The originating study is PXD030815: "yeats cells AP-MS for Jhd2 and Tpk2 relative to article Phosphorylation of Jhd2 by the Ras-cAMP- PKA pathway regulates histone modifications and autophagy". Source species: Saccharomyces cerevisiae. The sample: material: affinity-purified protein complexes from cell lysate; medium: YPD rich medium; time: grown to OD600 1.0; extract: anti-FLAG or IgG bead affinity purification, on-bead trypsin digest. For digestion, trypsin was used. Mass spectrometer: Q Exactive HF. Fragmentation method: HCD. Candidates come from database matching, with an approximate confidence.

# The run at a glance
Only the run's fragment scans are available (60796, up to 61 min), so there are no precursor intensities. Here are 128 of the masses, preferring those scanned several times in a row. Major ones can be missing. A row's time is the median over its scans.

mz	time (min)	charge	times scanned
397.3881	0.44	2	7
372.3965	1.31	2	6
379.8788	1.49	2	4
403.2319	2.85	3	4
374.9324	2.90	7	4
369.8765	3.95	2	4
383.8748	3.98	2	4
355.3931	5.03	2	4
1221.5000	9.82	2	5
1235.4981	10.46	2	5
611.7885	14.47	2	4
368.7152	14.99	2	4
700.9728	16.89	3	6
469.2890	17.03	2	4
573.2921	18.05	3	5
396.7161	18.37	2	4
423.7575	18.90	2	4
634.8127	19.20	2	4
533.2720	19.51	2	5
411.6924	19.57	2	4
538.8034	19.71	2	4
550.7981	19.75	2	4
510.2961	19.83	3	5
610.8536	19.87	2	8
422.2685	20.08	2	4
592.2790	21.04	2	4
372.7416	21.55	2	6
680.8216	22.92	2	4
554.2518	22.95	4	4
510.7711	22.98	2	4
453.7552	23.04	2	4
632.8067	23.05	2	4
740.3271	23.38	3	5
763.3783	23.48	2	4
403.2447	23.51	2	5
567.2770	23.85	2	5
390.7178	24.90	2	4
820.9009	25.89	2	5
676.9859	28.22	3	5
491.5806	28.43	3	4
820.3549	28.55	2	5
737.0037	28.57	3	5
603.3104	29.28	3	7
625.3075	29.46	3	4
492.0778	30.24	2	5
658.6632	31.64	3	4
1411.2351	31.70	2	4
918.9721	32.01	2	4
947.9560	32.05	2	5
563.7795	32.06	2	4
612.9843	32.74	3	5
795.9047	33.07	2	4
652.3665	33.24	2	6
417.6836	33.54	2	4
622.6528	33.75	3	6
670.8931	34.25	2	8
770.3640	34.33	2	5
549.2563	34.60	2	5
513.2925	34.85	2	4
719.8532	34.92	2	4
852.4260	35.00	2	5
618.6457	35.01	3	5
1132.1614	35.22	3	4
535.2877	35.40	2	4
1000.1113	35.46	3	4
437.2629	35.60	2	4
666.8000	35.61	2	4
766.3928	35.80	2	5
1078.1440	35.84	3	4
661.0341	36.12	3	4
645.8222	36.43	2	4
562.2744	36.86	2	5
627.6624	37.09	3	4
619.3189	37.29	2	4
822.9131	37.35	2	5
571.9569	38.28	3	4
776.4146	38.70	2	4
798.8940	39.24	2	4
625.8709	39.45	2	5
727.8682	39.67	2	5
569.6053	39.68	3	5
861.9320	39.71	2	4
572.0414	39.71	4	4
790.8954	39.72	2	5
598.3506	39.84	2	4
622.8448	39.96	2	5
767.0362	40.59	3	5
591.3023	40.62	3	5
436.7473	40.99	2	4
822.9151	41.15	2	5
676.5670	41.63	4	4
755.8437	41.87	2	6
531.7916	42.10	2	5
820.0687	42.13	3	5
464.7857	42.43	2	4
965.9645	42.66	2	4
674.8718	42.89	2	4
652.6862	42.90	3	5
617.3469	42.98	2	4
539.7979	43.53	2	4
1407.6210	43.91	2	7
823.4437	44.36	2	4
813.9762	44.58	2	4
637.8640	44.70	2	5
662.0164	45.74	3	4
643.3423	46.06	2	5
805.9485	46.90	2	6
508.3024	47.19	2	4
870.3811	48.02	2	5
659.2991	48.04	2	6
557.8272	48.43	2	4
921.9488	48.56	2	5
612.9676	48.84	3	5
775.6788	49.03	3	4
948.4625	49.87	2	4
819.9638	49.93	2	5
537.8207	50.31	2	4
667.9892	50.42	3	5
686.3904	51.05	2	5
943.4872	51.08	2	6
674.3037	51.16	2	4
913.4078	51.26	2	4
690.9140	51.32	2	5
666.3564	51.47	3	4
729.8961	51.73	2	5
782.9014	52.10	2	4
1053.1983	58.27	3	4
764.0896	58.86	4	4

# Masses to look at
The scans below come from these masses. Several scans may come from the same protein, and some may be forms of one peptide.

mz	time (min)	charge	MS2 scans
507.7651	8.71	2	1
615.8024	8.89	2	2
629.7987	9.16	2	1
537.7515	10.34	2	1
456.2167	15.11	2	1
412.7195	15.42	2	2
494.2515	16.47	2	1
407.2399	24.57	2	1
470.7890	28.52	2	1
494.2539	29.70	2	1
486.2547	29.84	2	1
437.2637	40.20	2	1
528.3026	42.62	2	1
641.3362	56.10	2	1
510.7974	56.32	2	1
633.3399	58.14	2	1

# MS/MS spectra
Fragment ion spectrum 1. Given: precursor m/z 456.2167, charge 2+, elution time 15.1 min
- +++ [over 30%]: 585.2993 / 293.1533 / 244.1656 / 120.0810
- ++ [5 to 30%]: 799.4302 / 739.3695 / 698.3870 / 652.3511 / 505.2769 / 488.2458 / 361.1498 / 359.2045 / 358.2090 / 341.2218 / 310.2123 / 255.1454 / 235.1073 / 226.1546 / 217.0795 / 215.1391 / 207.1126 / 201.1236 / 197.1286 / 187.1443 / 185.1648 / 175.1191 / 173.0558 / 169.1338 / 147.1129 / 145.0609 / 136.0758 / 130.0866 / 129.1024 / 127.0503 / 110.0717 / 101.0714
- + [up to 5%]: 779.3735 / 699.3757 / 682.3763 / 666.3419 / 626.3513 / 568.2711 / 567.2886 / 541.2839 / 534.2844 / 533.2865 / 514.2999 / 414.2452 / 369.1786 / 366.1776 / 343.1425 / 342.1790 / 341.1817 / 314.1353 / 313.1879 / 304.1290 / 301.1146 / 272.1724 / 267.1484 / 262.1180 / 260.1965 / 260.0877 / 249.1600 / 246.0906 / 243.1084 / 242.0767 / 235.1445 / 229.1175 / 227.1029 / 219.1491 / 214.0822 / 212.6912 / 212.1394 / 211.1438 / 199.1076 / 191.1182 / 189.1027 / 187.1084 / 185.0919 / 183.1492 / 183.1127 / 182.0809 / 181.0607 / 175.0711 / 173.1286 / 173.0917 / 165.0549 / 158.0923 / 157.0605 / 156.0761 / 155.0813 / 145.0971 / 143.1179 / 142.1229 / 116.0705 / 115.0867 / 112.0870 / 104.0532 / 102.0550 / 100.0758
Candidate: GDSFFNPK
ID confidence: very strong
Annotation: [(120.0810, "immonium F"), (129.1024, "y1-H2O"), (130.0866, "y1-NH3"), (145.0609, "a2"), (147.1129, "y1"), (173.0558, "b2"), (226.1546, "y2-H2O"), (242.0767, "b3-H2O"), (244.1656, "y2"), (260.0877, "b3"), (341.1817, "y3-NH3"), (358.2090, "y3"), (488.2458, "y4-NH3"), (505.2769, "y4"), (652.3511, "y5")]

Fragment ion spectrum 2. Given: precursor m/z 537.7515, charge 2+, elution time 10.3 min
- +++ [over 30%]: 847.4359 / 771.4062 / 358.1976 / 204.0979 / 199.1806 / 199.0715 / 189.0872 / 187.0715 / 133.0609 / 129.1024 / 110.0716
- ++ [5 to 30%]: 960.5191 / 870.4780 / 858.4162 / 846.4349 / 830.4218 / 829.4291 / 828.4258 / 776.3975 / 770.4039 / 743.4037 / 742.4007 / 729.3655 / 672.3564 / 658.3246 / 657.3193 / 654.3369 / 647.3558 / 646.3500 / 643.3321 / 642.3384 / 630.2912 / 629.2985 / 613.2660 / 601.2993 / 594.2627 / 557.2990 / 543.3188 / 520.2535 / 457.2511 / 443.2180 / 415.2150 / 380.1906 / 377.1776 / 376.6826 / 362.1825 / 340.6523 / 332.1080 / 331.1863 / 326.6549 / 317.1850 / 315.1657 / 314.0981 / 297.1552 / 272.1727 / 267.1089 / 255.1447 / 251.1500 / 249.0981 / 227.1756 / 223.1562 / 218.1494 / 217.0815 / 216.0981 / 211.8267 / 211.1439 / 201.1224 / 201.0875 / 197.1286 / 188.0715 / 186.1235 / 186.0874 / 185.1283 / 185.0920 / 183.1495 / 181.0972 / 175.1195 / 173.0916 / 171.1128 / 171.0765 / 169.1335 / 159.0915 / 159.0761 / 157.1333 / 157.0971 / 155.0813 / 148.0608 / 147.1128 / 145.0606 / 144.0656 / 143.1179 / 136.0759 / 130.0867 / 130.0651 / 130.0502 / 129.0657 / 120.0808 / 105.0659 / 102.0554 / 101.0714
Candidate: DTDAEGKPLE
ID confidence: strong
Annotation: [(102.0554, "immonium E"), (130.0502, "y1-H2O"), (148.0608, "y1"), (189.0872, "a2"), (199.0715, "b2-H2O"), (217.0815, "b2"), (314.0981, "b3-H2O"), (332.1080, "b3"), (358.1976, "y3"), (543.3188, "y5"), (654.3369, "y6-H2O"), (672.3564, "y6"), (743.4037, "y7"), (858.4162, "y8")]

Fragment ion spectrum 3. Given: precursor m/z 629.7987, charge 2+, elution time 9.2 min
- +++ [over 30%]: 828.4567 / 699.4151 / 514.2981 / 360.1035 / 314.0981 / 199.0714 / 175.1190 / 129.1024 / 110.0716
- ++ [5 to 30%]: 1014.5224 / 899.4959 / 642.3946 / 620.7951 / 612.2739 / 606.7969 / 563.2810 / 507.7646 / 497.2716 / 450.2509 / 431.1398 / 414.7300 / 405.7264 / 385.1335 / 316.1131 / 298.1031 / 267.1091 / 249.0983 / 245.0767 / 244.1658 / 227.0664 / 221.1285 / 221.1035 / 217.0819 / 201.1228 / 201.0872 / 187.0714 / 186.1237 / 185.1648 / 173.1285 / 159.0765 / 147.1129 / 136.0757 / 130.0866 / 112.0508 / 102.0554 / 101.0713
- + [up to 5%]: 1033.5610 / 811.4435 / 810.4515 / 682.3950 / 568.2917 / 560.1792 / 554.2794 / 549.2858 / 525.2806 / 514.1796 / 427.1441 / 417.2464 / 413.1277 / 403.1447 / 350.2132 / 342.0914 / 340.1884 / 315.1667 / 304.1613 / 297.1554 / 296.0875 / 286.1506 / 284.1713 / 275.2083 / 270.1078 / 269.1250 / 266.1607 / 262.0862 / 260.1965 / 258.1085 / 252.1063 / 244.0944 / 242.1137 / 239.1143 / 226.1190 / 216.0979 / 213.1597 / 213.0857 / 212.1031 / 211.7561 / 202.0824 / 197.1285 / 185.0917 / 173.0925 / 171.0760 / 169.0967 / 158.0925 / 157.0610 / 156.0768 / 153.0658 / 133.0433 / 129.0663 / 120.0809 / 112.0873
Candidate: (fo)-DTDAEGKPLER
ID confidence: weak
Next best: DT(fo)DAEGKPLER - very weak
Localization is not certain.
Annotation (top candidate): [(102.0554, "immonium E"), (112.0873, "immonium R-NH3"), (158.0925, "y1-NH3"), (159.0765, "int(DA-CO)"), (173.0925, "int(AE-CO)"), (175.1190, "y1"), (186.1237, "int(GK)"), (187.0714, "int(DA)"), (201.0872, "int(AE)"), (217.0819, "a2"), (227.0664, "b2-H2O"), (245.0767, "b2"), (258.1085, "int(AEG)"), (286.1506, "y2-H2O"), (297.1554, "int(EGK-H2O)"), (298.1031, "int(DAE-H2O)"), (304.1613, "y2"), (315.1667, "int(EGK)"), (316.1131, "int(DAE)"), (340.1884, "int(PLE)"), (342.0914, "b3-H2O"), (350.2132, "y6^2+"), (360.1035, "b3"), (403.1447, "a4"), (405.7264, "y7-H2O^2+"), (413.1277, "b4-H2O"), (414.7300, "y7^2+"), (417.2464, "y3"), (431.1398, "b4"), (450.2509, "y8^2+"), (497.2716, "y4-NH3"), (507.7646, "y9^2+"), (514.2981, "y4"), (549.2858, "y10-H2O^2+"), (560.1792, "b5"), (620.7951, "prec-H2O^2+"), (642.3946, "y5"), (682.3950, "y6-NH3"), (699.4151, "y6"), (810.4515, "y7-H2O"), (828.4567, "y7"), (899.4959, "y8"), (1014.5224, "y9")]

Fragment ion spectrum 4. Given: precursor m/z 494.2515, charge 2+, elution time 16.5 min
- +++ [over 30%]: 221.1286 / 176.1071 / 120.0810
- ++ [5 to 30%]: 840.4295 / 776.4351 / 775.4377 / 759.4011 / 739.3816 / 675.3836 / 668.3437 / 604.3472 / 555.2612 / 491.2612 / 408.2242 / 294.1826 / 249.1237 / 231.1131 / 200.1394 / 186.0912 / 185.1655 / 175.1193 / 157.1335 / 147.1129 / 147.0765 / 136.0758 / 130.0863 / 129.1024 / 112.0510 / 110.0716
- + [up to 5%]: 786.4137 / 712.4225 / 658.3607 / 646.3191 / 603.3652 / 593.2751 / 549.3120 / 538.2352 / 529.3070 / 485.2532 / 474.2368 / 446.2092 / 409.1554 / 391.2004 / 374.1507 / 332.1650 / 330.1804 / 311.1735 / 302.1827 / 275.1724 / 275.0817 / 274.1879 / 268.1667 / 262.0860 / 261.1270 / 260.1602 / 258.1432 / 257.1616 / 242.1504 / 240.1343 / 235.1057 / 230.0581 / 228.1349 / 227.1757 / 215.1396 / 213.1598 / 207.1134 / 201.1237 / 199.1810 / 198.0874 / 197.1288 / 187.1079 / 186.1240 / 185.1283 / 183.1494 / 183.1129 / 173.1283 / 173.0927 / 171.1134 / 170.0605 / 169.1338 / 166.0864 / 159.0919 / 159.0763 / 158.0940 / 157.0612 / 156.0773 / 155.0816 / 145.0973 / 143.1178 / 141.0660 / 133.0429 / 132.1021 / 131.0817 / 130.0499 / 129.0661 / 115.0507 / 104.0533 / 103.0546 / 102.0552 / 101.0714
Candidate: FTAIM(ox)NFK
ID confidence: very strong
Annotation: [(104.0533, "immonium M"), (120.0810, "immonium F"), (129.1024, "y1-H2O"), (130.0863, "y1-NH3"), (147.1129, "y1"), (221.1286, "a2"), (231.1131, "b2-H2O"), (249.1237, "b2"), (294.1826, "y2"), (332.1650, "int(AIM(ox))"), (391.2004, "y3-NH3"), (408.2242, "y3"), (409.1554, "int(M(ox)NF)"), (446.2092, "int(AIM(ox)N)"), (491.2612, "y4-CH4SO"), (538.2352, "y4-NH3"), (555.2612, "y4"), (604.3472, "y5-CH4SO"), (668.3437, "y5"), (675.3836, "y6-CH4SO"), (739.3816, "y6"), (776.4351, "y7-CH4SO"), (840.4295, "y7")]

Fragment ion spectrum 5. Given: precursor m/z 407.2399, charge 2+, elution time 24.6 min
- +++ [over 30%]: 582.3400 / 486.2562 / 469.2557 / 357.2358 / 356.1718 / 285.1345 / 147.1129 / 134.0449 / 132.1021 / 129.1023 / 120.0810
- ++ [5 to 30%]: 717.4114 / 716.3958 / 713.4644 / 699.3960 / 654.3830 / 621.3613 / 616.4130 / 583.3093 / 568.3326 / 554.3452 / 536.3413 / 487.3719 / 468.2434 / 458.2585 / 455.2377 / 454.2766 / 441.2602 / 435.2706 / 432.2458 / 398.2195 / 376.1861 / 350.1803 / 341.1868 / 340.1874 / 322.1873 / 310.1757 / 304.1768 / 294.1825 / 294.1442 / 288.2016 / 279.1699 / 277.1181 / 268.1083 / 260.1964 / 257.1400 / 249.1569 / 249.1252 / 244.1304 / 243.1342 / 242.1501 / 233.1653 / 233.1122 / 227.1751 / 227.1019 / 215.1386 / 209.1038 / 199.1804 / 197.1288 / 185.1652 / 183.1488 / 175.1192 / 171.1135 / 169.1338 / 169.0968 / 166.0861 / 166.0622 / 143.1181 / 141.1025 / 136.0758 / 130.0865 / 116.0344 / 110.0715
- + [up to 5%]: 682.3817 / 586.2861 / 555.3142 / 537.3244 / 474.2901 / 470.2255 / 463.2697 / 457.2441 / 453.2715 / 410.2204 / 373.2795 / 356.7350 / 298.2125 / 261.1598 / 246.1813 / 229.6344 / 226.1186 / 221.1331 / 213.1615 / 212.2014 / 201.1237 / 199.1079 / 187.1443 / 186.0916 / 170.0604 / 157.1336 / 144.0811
Candidate: KDEIPVL
ID confidence: very weak
Annotation: [(132.1021, "y1"), (213.1615, "y2-H2O"), (226.1186, "b2-H2O"), (227.1019, "b2-NH3"), (244.1304, "b2"), (458.2585, "a4"), (468.2434, "b4-H2O"), (486.2562, "b4"), (555.3142, "a5"), (583.3093, "b5"), (654.3830, "a6"), (682.3817, "b6")]

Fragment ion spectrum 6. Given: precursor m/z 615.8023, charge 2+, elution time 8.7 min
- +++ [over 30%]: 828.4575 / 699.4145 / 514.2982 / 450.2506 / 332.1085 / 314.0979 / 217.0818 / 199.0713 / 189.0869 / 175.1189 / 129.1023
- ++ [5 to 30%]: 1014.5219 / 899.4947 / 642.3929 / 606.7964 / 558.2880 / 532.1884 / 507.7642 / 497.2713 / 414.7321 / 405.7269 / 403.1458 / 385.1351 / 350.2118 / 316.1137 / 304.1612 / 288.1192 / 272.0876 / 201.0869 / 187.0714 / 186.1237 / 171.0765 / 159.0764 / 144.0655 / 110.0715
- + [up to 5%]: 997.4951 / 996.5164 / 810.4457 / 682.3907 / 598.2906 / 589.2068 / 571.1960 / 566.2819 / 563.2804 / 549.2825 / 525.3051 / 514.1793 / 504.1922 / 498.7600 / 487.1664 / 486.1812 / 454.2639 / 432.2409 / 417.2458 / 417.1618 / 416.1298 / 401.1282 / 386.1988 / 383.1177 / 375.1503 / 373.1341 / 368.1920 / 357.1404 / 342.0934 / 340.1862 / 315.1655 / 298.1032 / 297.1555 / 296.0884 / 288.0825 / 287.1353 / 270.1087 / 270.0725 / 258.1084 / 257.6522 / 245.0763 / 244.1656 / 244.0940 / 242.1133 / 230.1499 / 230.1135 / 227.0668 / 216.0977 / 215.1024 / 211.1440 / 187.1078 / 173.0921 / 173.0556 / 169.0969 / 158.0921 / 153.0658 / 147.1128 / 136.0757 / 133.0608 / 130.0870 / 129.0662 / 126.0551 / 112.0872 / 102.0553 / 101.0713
Relative to scan 2, this peptide measures about 156.10 Da heavier. Shared peaks include scan 2's b2 and b3. Shifted by that mass: that scan's y1 to 304.1612 (y2 here), y3 to 514.2982 (y4 here), y5 to 699.4145 (y6 here), y6 to 828.4575 (y7 here), y7 to 899.4947 (y8 here).
Candidate: DTDAEGKPLER
ID confidence: very strong
Annotation: [(102.0553, "immonium E"), (112.0872, "immonium R-NH3"), (158.0921, "y1-NH3"), (159.0764, "int(DA-CO)"), (173.0921, "int(AE-CO)"), (175.1189, "y1"), (186.1237, "int(GK)"), (187.0714, "int(DA)"), (189.0869, "a2"), (199.0713, "b2-H2O"), (201.0869, "int(AE)"), (211.1440, "int(PL)"), (217.0818, "b2"), (258.1084, "int(AEG)"), (270.1087, "int(TDA-H2O)"), (287.1353, "y2-NH3"), (288.1192, "int(TDA)"), (297.1555, "int(EGK-H2O)"), (298.1032, "int(DAE-H2O)"), (304.1612, "y2"), (314.0979, "b3-H2O"), (315.1655, "int(EGK)"), (316.1137, "int(DAE)"), (332.1085, "b3"), (340.1862, "int(PLE)"), (350.2118, "y6^2+"), (373.1341, "int(DAEG)"), (375.1503, "a4"), (385.1351, "b4-H2O"), (403.1458, "b4"), (405.7269, "y7-H2O^2+"), (414.7321, "y7^2+"), (417.1618, "int(TDAE)"), (417.2458, "y3"), (450.2506, "y8^2+"), (497.2713, "y4-NH3"), (498.7600, "y9-H2O^2+"), (504.1922, "a5"), (507.7642, "y9^2+"), (514.1793, "b5-H2O"), (514.2982, "y4"), (532.1884, "b5"), (549.2825, "y10-H2O^2+"), (558.2880, "y10^2+"), (571.1960, "b6-H2O"), (589.2068, "b6"), (606.7964, "prec-H2O^2+"), (642.3929, "y5"), (682.3907, "y6-NH3"), (699.4145, "y6"), (810.4457, "y7-H2O"), (828.4575, "y7"), (899.4947, "y8"), (996.5164, "y9-H2O"), (997.4951, "y9-NH3"), (1014.5219, "y9")]

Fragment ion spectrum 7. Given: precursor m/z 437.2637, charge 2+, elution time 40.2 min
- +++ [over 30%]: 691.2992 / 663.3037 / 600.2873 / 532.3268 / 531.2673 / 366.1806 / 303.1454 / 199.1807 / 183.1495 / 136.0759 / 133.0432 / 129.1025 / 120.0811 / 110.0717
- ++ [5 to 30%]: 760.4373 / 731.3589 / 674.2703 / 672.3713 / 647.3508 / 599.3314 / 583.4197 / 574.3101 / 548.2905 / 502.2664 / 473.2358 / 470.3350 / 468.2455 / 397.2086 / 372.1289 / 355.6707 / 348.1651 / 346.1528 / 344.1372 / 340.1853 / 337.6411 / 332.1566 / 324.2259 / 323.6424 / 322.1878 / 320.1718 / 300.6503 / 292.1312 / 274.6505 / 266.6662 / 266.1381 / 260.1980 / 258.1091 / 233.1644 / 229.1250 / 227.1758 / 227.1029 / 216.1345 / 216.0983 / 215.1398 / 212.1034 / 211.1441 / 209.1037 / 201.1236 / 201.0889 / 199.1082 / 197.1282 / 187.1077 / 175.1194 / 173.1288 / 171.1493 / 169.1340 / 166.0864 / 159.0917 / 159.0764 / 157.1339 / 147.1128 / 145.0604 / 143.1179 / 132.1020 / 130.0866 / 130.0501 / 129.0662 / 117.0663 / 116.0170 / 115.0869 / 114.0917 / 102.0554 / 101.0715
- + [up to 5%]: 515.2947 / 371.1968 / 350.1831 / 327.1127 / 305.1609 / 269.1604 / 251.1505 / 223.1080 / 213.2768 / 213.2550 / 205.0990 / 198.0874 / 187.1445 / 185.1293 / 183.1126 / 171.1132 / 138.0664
Candidate: ILDPIFR
ID confidence: strong
Annotation: [(120.0811, "immonium F"), (175.1194, "y1"), (199.1807, "a2"), (227.1758, "b2"), (266.6662, "y4^2+"), (305.1609, "y2-NH3"), (322.1878, "y2"), (515.2947, "y4-NH3"), (532.3268, "y4"), (647.3508, "y5"), (760.4373, "y6")]

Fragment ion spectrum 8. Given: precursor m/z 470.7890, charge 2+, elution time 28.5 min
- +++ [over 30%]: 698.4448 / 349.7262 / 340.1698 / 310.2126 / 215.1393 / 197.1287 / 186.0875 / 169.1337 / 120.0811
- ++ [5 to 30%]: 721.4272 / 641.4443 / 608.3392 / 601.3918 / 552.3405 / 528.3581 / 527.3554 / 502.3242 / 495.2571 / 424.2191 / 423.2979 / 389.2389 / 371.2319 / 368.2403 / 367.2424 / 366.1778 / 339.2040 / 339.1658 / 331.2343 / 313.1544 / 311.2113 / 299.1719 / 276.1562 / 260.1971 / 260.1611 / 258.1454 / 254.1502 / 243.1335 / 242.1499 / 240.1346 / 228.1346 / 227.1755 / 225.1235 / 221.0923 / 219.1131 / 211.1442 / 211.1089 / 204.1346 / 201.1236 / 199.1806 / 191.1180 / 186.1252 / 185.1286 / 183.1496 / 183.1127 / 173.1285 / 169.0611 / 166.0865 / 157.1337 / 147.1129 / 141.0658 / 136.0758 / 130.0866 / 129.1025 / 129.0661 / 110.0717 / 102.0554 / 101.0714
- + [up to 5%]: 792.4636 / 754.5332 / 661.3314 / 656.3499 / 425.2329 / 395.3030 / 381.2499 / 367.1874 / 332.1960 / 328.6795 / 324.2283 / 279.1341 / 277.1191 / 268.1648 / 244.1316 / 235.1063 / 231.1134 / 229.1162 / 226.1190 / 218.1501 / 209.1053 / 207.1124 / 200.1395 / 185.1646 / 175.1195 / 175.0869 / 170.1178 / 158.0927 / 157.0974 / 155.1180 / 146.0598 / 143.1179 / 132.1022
Candidate: EIPVLLEK
ID confidence: very strong
Annotation: [(102.0554, "a1"), (129.1025, "y1-H2O"), (130.0866, "y1-NH3"), (147.1129, "y1"), (215.1393, "a2"), (225.1235, "b2-H2O"), (243.1335, "b2"), (258.1454, "y2-H2O"), (276.1562, "y2"), (310.2126, "int(IPV)"), (349.7262, "y6^2+"), (371.2319, "y3-H2O"), (389.2389, "y3"), (423.2979, "int(IPVL)"), (502.3242, "y4"), (552.3405, "b5"), (601.3918, "y5"), (698.4448, "y6")]

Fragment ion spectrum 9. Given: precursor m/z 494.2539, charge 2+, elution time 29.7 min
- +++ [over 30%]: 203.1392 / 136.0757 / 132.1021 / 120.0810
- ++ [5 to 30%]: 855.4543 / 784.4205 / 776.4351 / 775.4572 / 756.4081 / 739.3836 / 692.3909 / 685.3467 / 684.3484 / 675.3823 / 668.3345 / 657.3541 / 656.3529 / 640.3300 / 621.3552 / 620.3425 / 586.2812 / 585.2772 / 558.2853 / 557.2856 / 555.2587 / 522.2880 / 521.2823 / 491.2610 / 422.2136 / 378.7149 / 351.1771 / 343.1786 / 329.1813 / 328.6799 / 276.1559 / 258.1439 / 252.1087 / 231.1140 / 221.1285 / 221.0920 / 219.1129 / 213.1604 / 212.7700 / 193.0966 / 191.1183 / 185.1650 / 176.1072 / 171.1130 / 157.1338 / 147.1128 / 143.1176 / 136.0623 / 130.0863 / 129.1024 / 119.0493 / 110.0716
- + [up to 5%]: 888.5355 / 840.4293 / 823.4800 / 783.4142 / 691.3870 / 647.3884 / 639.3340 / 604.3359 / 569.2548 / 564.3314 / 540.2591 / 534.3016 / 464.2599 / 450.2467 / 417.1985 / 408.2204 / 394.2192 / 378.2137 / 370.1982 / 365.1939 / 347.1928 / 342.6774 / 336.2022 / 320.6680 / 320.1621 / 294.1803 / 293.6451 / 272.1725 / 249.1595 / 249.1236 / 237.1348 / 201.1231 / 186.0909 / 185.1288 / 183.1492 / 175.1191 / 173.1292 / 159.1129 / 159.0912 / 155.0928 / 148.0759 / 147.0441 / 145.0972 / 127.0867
Same precursor as scan 4, but 13 min later. Shared peaks include scan 4's b2, y1, y2, y3, y4, y5, y6 and y7.
Candidate: FTAIM(ox)NFK
ID confidence: strong
Annotation: [(120.0810, "immonium F"), (129.1024, "y1-H2O"), (130.0863, "y1-NH3"), (147.1128, "y1"), (221.1285, "a2"), (231.1140, "b2-H2O"), (249.1236, "b2"), (294.1803, "y2"), (320.1621, "b3"), (370.1982, "y6^2+"), (408.2204, "y3"), (491.2610, "y4-CH4SO"), (555.2587, "y4"), (668.3345, "y5"), (675.3823, "y6-CH4SO"), (739.3836, "y6"), (776.4351, "y7-CH4SO"), (840.4293, "y7")]

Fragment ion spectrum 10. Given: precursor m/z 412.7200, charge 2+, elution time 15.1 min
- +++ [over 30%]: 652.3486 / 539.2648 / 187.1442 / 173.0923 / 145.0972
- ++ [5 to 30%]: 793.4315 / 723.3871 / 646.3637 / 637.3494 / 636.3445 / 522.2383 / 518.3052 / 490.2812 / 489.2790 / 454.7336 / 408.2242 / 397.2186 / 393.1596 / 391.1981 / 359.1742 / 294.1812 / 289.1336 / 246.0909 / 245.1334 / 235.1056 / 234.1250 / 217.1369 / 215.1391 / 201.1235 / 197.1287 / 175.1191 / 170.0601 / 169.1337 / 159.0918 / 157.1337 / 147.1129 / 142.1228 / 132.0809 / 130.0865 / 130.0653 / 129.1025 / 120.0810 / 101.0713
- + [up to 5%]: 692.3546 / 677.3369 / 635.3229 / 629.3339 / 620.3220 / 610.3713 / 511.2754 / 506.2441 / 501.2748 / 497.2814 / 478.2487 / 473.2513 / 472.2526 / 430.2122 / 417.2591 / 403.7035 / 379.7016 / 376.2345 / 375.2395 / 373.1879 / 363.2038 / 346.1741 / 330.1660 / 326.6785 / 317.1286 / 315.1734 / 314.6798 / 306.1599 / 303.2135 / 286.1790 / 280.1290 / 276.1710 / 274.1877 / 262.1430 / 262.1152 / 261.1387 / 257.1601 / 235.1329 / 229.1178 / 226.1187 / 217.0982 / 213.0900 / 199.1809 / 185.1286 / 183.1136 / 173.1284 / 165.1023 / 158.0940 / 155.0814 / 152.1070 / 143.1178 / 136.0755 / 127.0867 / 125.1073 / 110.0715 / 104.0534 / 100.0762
Compared with scan 4, the neutral mass is about 163.06 Da lighter. Recurring here: scan 4's y1, y2 and y3.
Candidate: TAIMNFK
ID confidence: very strong
Annotation: [(104.0534, "immonium M"), (120.0810, "immonium F"), (129.1025, "y1-H2O"), (130.0865, "y1-NH3"), (145.0972, "a2"), (147.1129, "y1"), (155.0814, "b2-H2O"), (157.1337, "int(AI-CO)"), (173.0923, "b2"), (185.1286, "int(AI)"), (217.1369, "int(IM-CO)"), (245.1334, "int(IM)"), (246.0909, "int(MN)"), (276.1710, "y2-H2O"), (286.1790, "b3"), (294.1812, "y2"), (326.6785, "y5^2+"), (359.1742, "int(IMN)"), (391.1981, "y3-NH3"), (393.1596, "int(MNF)"), (408.2242, "y3"), (430.2122, "int(AIMN)"), (506.2441, "int(IMNF)"), (522.2383, "y4-NH3"), (539.2648, "y4"), (635.3229, "y5-NH3"), (652.3486, "y5"), (723.3871, "y6")]

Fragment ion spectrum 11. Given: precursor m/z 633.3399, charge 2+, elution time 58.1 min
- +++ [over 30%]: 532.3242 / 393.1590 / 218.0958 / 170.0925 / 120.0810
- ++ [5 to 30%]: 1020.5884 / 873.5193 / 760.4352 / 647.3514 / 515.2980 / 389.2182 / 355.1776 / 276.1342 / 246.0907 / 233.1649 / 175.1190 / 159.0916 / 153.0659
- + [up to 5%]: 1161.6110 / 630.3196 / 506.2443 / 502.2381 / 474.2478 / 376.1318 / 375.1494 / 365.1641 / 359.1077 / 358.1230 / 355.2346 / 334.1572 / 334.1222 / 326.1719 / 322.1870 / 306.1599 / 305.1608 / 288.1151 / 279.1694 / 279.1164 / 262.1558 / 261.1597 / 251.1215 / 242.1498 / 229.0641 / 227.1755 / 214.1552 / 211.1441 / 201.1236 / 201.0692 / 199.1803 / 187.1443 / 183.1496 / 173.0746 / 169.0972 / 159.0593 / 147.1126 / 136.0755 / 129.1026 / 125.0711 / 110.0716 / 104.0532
Relative to scan 7, the neutral mass is about 392.15 Da heavier. Recurring here: that scan's y1, y2, y4, y5 and y6.
Candidate: NMFILDPIFR
ID confidence: very strong
Annotation: [(104.0532, "immonium M"), (120.0810, "immonium F"), (175.1190, "y1"), (183.1496, "int(PI-CO)"), (199.1803, "int(IL-CO)"), (211.1441, "int(PI)"), (218.0958, "a2"), (227.1755, "int(IL)"), (229.0641, "b2-NH3"), (233.1649, "int(FI-CO)"), (246.0907, "b2"), (251.1215, "int(MF-CO)"), (261.1597, "int(FI)"), (279.1164, "int(MF)"), (305.1608, "y2-NH3"), (322.1870, "y2"), (326.1719, "int(LDP)"), (365.1641, "a3"), (375.1494, "b3-H2O"), (376.1318, "b3-NH3"), (393.1590, "b3"), (506.2443, "b4"), (515.2980, "y4-NH3"), (532.3242, "y4"), (630.3196, "y5-NH3"), (647.3514, "y5"), (760.4352, "y6"), (873.5193, "y7"), (1020.5884, "y8")]

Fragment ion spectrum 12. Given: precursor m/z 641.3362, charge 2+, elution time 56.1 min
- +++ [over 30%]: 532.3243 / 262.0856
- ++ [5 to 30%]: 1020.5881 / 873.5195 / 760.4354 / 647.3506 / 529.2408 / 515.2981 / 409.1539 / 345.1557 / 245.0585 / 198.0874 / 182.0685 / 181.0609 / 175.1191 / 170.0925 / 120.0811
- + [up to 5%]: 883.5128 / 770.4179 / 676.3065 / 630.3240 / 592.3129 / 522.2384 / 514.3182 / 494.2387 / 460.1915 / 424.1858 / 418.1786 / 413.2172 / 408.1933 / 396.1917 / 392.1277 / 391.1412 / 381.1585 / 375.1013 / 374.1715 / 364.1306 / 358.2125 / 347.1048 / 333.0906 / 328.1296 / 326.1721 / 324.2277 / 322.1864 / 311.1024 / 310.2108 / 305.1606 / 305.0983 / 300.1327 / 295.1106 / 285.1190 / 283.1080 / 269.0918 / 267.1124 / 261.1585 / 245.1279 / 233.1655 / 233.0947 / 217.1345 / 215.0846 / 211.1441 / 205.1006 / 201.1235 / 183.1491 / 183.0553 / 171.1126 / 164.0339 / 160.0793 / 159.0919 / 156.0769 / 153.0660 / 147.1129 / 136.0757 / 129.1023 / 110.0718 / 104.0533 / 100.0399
Relative to scan 11, this peptide measures about 15.99 Da heavier. Shared peaks include scan 11's y1, y2, y4, y5, y6, y7 and y8. Moved by the same mass: that scan's b2 to 262.0856, b3 to 409.1539, b4 to 522.2384.
Candidate: NM(ox)FILDPIFR
ID confidence: very strong
Annotation: [(104.0533, "immonium M"), (120.0811, "immonium F"), (175.1191, "y1"), (183.1491, "int(PI-CO)"), (198.0874, "b2-CH4SO"), (211.1441, "int(PI)"), (233.1655, "int(FI-CO)"), (245.0585, "b2-NH3"), (261.1585, "int(FI)"), (262.0856, "b2"), (295.1106, "int(M(ox)F)"), (305.1606, "y2-NH3"), (322.1864, "y2"), (326.1721, "int(LDP)"), (345.1557, "b3-CH4SO"), (358.2125, "int(PIF)"), (381.1585, "a3"), (391.1412, "b3-H2O"), (392.1277, "b3-NH3"), (408.1933, "int(M(ox)FI)"), (409.1539, "b3"), (515.2981, "y4-NH3"), (522.2384, "b4"), (532.3243, "y4"), (630.3240, "y5-NH3"), (647.3506, "y5"), (760.4354, "y6"), (873.5195, "y7"), (1020.5881, "y8")]

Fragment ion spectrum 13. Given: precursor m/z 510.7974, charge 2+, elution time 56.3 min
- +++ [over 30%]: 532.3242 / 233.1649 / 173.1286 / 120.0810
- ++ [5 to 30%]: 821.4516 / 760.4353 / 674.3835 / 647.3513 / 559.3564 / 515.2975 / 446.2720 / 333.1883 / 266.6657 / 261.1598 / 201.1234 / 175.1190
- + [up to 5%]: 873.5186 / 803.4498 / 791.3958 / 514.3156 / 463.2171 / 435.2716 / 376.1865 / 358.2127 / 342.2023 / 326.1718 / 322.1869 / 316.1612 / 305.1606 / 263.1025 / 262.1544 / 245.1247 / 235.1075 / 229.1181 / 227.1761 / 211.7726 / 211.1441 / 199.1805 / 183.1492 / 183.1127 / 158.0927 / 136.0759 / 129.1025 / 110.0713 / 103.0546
Compared with scan 7, this peptide measures about 147.07 Da heavier. Recurring here: that scan's y1, y2, y4, y4^2+, y5 and y6.
Candidate: FILDPIFR
ID confidence: very strong
Annotation: [(120.0810, "immonium F"), (158.0927, "y1-NH3"), (175.1190, "y1"), (183.1492, "int(PI-CO)"), (199.1805, "int(IL-CO)"), (201.1234, "int(LD-CO)"), (211.1441, "int(PI)"), (227.1761, "int(IL)"), (229.1181, "int(LD)"), (233.1649, "a2"), (261.1598, "b2"), (266.6657, "y4^2+"), (305.1606, "y2-NH3"), (322.1869, "y2"), (326.1718, "int(LDP)"), (342.2023, "int(ILD)"), (358.2127, "int(PIF)"), (435.2716, "y3"), (514.3156, "y4-H2O"), (515.2975, "y4-NH3"), (532.3242, "y4"), (647.3513, "y5"), (760.4353, "y6"), (873.5186, "y7")]

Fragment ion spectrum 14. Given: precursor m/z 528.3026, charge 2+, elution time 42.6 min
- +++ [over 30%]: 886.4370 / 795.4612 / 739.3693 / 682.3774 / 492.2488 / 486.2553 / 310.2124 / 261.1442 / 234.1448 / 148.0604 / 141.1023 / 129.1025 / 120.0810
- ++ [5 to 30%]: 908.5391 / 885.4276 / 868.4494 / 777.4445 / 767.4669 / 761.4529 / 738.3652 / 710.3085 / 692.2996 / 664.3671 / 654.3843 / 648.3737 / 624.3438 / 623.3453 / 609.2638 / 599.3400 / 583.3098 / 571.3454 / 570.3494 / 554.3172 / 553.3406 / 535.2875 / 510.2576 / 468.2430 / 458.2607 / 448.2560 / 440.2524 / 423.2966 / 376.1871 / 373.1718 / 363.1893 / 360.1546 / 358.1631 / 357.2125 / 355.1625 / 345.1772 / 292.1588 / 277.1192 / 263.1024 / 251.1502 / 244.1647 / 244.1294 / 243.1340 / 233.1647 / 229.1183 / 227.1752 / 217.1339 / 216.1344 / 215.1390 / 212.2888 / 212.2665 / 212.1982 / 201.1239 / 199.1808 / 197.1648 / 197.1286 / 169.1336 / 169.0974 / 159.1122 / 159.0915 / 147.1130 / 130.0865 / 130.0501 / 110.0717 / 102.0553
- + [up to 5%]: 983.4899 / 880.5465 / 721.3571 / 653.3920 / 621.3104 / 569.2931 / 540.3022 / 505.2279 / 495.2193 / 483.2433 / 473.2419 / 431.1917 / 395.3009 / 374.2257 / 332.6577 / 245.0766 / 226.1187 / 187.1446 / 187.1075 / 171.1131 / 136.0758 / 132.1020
Candidate: KDEIPVLLE
ID confidence: very strong
Annotation: [(102.0553, "immonium E"), (130.0501, "y1-H2O"), (148.0604, "y1"), (216.1344, "a2"), (226.1187, "b2-H2O"), (243.1340, "y2-H2O"), (244.1294, "b2"), (261.1442, "y2"), (292.1588, "b5^2+"), (310.2124, "int(IPV)"), (345.1772, "a3"), (355.1625, "b3-H2O"), (358.1631, "int(DEI)"), (373.1718, "b3"), (374.2257, "y3"), (423.2966, "int(IPVL)"), (458.2607, "a4"), (468.2430, "b4-H2O"), (486.2553, "b4"), (570.3494, "y5"), (583.3098, "b5"), (654.3843, "a6"), (664.3671, "b6-H2O"), (682.3774, "b6"), (767.4669, "a7"), (777.4445, "b7-H2O"), (795.4612, "b7"), (880.5465, "a8"), (908.5391, "b8")]

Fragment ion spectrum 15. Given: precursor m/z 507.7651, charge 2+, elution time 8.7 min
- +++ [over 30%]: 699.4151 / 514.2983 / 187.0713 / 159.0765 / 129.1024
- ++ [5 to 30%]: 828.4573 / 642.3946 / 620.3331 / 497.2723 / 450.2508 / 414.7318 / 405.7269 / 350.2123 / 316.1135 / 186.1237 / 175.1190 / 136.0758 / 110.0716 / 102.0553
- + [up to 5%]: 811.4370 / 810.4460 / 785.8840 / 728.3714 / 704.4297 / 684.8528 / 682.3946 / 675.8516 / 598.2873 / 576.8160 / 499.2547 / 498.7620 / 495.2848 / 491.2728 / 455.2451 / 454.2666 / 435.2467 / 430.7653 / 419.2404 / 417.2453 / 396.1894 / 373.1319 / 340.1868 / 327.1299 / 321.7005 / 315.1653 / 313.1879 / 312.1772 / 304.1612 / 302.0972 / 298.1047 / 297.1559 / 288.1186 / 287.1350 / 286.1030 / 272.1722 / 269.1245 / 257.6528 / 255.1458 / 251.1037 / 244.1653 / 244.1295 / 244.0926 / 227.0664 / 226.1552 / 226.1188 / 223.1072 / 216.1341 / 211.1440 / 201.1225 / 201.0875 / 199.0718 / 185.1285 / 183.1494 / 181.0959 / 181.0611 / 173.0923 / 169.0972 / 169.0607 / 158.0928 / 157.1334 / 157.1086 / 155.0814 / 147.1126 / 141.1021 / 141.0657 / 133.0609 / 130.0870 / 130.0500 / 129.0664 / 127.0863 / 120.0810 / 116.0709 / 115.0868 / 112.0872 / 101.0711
Compared with scan 6, this peptide measures about 216.07 Da lighter. Shared peaks include scan 6's y3, y4, y5, y6, y6^2+, y7, y7^2+ and y8^2+. Moved by the same mass: that scan's b4 to 187.0713 (b2 here), b5 to 316.1135 (b3 here), b6 to 373.1319 (b4 here).
Candidate: DAEGKPLER
ID confidence: very strong
Annotation: [(102.0553, "immonium E"), (112.0872, "immonium R-NH3"), (157.1086, "y1-H2O"), (158.0928, "y1-NH3"), (159.0765, "a2"), (169.0607, "b2-H2O"), (173.0923, "int(AE-CO)"), (175.1190, "y1"), (183.1494, "int(PL-CO)"), (186.1237, "int(GK)"), (187.0713, "b2"), (201.0875, "int(AE)"), (211.1440, "int(PL)"), (226.1552, "int(KP)"), (257.6528, "y4^2+"), (287.1350, "y2-NH3"), (288.1186, "a3"), (297.1559, "int(EGK-H2O)"), (298.1047, "b3-H2O"), (304.1612, "y2"), (313.1879, "y5-NH3^2+"), (315.1653, "int(EGK)"), (316.1135, "b3"), (321.7005, "y5^2+"), (340.1868, "int(PLE)"), (350.2123, "y6^2+"), (373.1319, "b4"), (405.7269, "y7-H2O^2+"), (414.7318, "y7^2+"), (417.2453, "y3"), (450.2508, "y8^2+"), (497.2723, "y4-NH3"), (498.7620, "prec-H2O^2+"), (499.2547, "prec-NH3^2+"), (514.2983, "y4"), (598.2873, "b6"), (642.3946, "y5"), (682.3946, "y6-NH3"), (699.4151, "y6"), (810.4460, "y7-H2O"), (811.4370, "y7-NH3"), (828.4573, "y7")]

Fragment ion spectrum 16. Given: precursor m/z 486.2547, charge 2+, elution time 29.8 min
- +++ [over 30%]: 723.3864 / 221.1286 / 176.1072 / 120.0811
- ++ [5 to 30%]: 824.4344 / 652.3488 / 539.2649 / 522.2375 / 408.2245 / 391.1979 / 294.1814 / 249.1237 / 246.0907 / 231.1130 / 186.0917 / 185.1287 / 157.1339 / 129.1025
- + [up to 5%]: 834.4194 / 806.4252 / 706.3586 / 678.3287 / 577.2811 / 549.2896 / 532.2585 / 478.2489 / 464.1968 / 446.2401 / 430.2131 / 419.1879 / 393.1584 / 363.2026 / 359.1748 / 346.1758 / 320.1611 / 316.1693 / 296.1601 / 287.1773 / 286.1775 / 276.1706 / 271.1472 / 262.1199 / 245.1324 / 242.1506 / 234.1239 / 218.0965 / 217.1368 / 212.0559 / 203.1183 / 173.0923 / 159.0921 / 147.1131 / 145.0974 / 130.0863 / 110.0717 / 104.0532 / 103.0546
Compared with scan 4, the neutral mass is about 15.99 Da lighter. The peaks in common include that scan's b2, y1, y2 and y3. Shifted by that mass: scan 4's y4 to 539.2649, y5 to 652.3488, y6 to 723.3864, y7 to 824.4344.
Candidate: FTAIMNFK
ID confidence: very strong
Annotation: [(104.0532, "immonium M"), (120.0811, "immonium F"), (129.1025, "y1-H2O"), (130.0863, "y1-NH3"), (145.0974, "int(TA-CO)"), (147.1131, "y1"), (157.1339, "int(AI-CO)"), (173.0923, "int(TA)"), (185.1287, "int(AI)"), (217.1368, "int(IM-CO)"), (218.0965, "int(MN-CO)"), (221.1286, "a2"), (231.1130, "b2-H2O"), (234.1239, "int(NF-CO)"), (245.1324, "int(IM)"), (246.0907, "int(MN)"), (249.1237, "b2"), (262.1199, "int(NF)"), (276.1706, "y2-H2O"), (286.1775, "int(TAI)"), (294.1814, "y2"), (316.1693, "int(AIM)"), (320.1611, "b3"), (359.1748, "int(IMN)"), (391.1979, "y3-NH3"), (393.1584, "int(MNF)"), (408.2245, "y3"), (430.2131, "int(AIMN)"), (522.2375, "y4-NH3"), (539.2649, "y4"), (652.3488, "y5"), (678.3287, "b6"), (706.3586, "y6-NH3"), (723.3864, "y6"), (806.4252, "y7-H2O"), (824.4344, "y7")]

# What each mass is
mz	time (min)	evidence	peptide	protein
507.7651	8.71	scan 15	DAEGKPLER	EFT1
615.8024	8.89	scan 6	DTDAEGKPLER	EFT1
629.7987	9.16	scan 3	(fo)-DTDAEGKPLER (site uncertain)	EFT1
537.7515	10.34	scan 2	DTDAEGKPLE	EFT1
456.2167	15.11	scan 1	GDSFFNPK	EFT1
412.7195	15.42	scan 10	TAIMNFK	EFT1
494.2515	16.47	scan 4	FTAIM(ox)NFK	EFT1
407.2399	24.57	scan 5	KDEIPVL (only a guess)	EFT1, if the peptide is right
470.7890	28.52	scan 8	EIPVLLEK	EFT1
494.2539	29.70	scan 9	FTAIM(ox)NFK	EFT1
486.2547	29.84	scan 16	FTAIMNFK	EFT1
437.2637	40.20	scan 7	ILDPIFR	EFT1
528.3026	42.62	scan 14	KDEIPVLLE	EFT1
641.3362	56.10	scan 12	NM(ox)FILDPIFR	EFT1
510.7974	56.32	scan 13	FILDPIFR	EFT1
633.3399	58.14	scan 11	NMFILDPIFR	EFT1

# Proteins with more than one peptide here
- Scans 1, 2, 3, 4, 6, 7, 8, 9, 10, 11, 12, 13, 14, 15 and 16: 11 peptides of Elongation factor 2 (EFT1, P32324). These scans cover residues 246-253, 261-271, 274-283 and 285-302 of its 842 residues. Scan 5 may belong here too.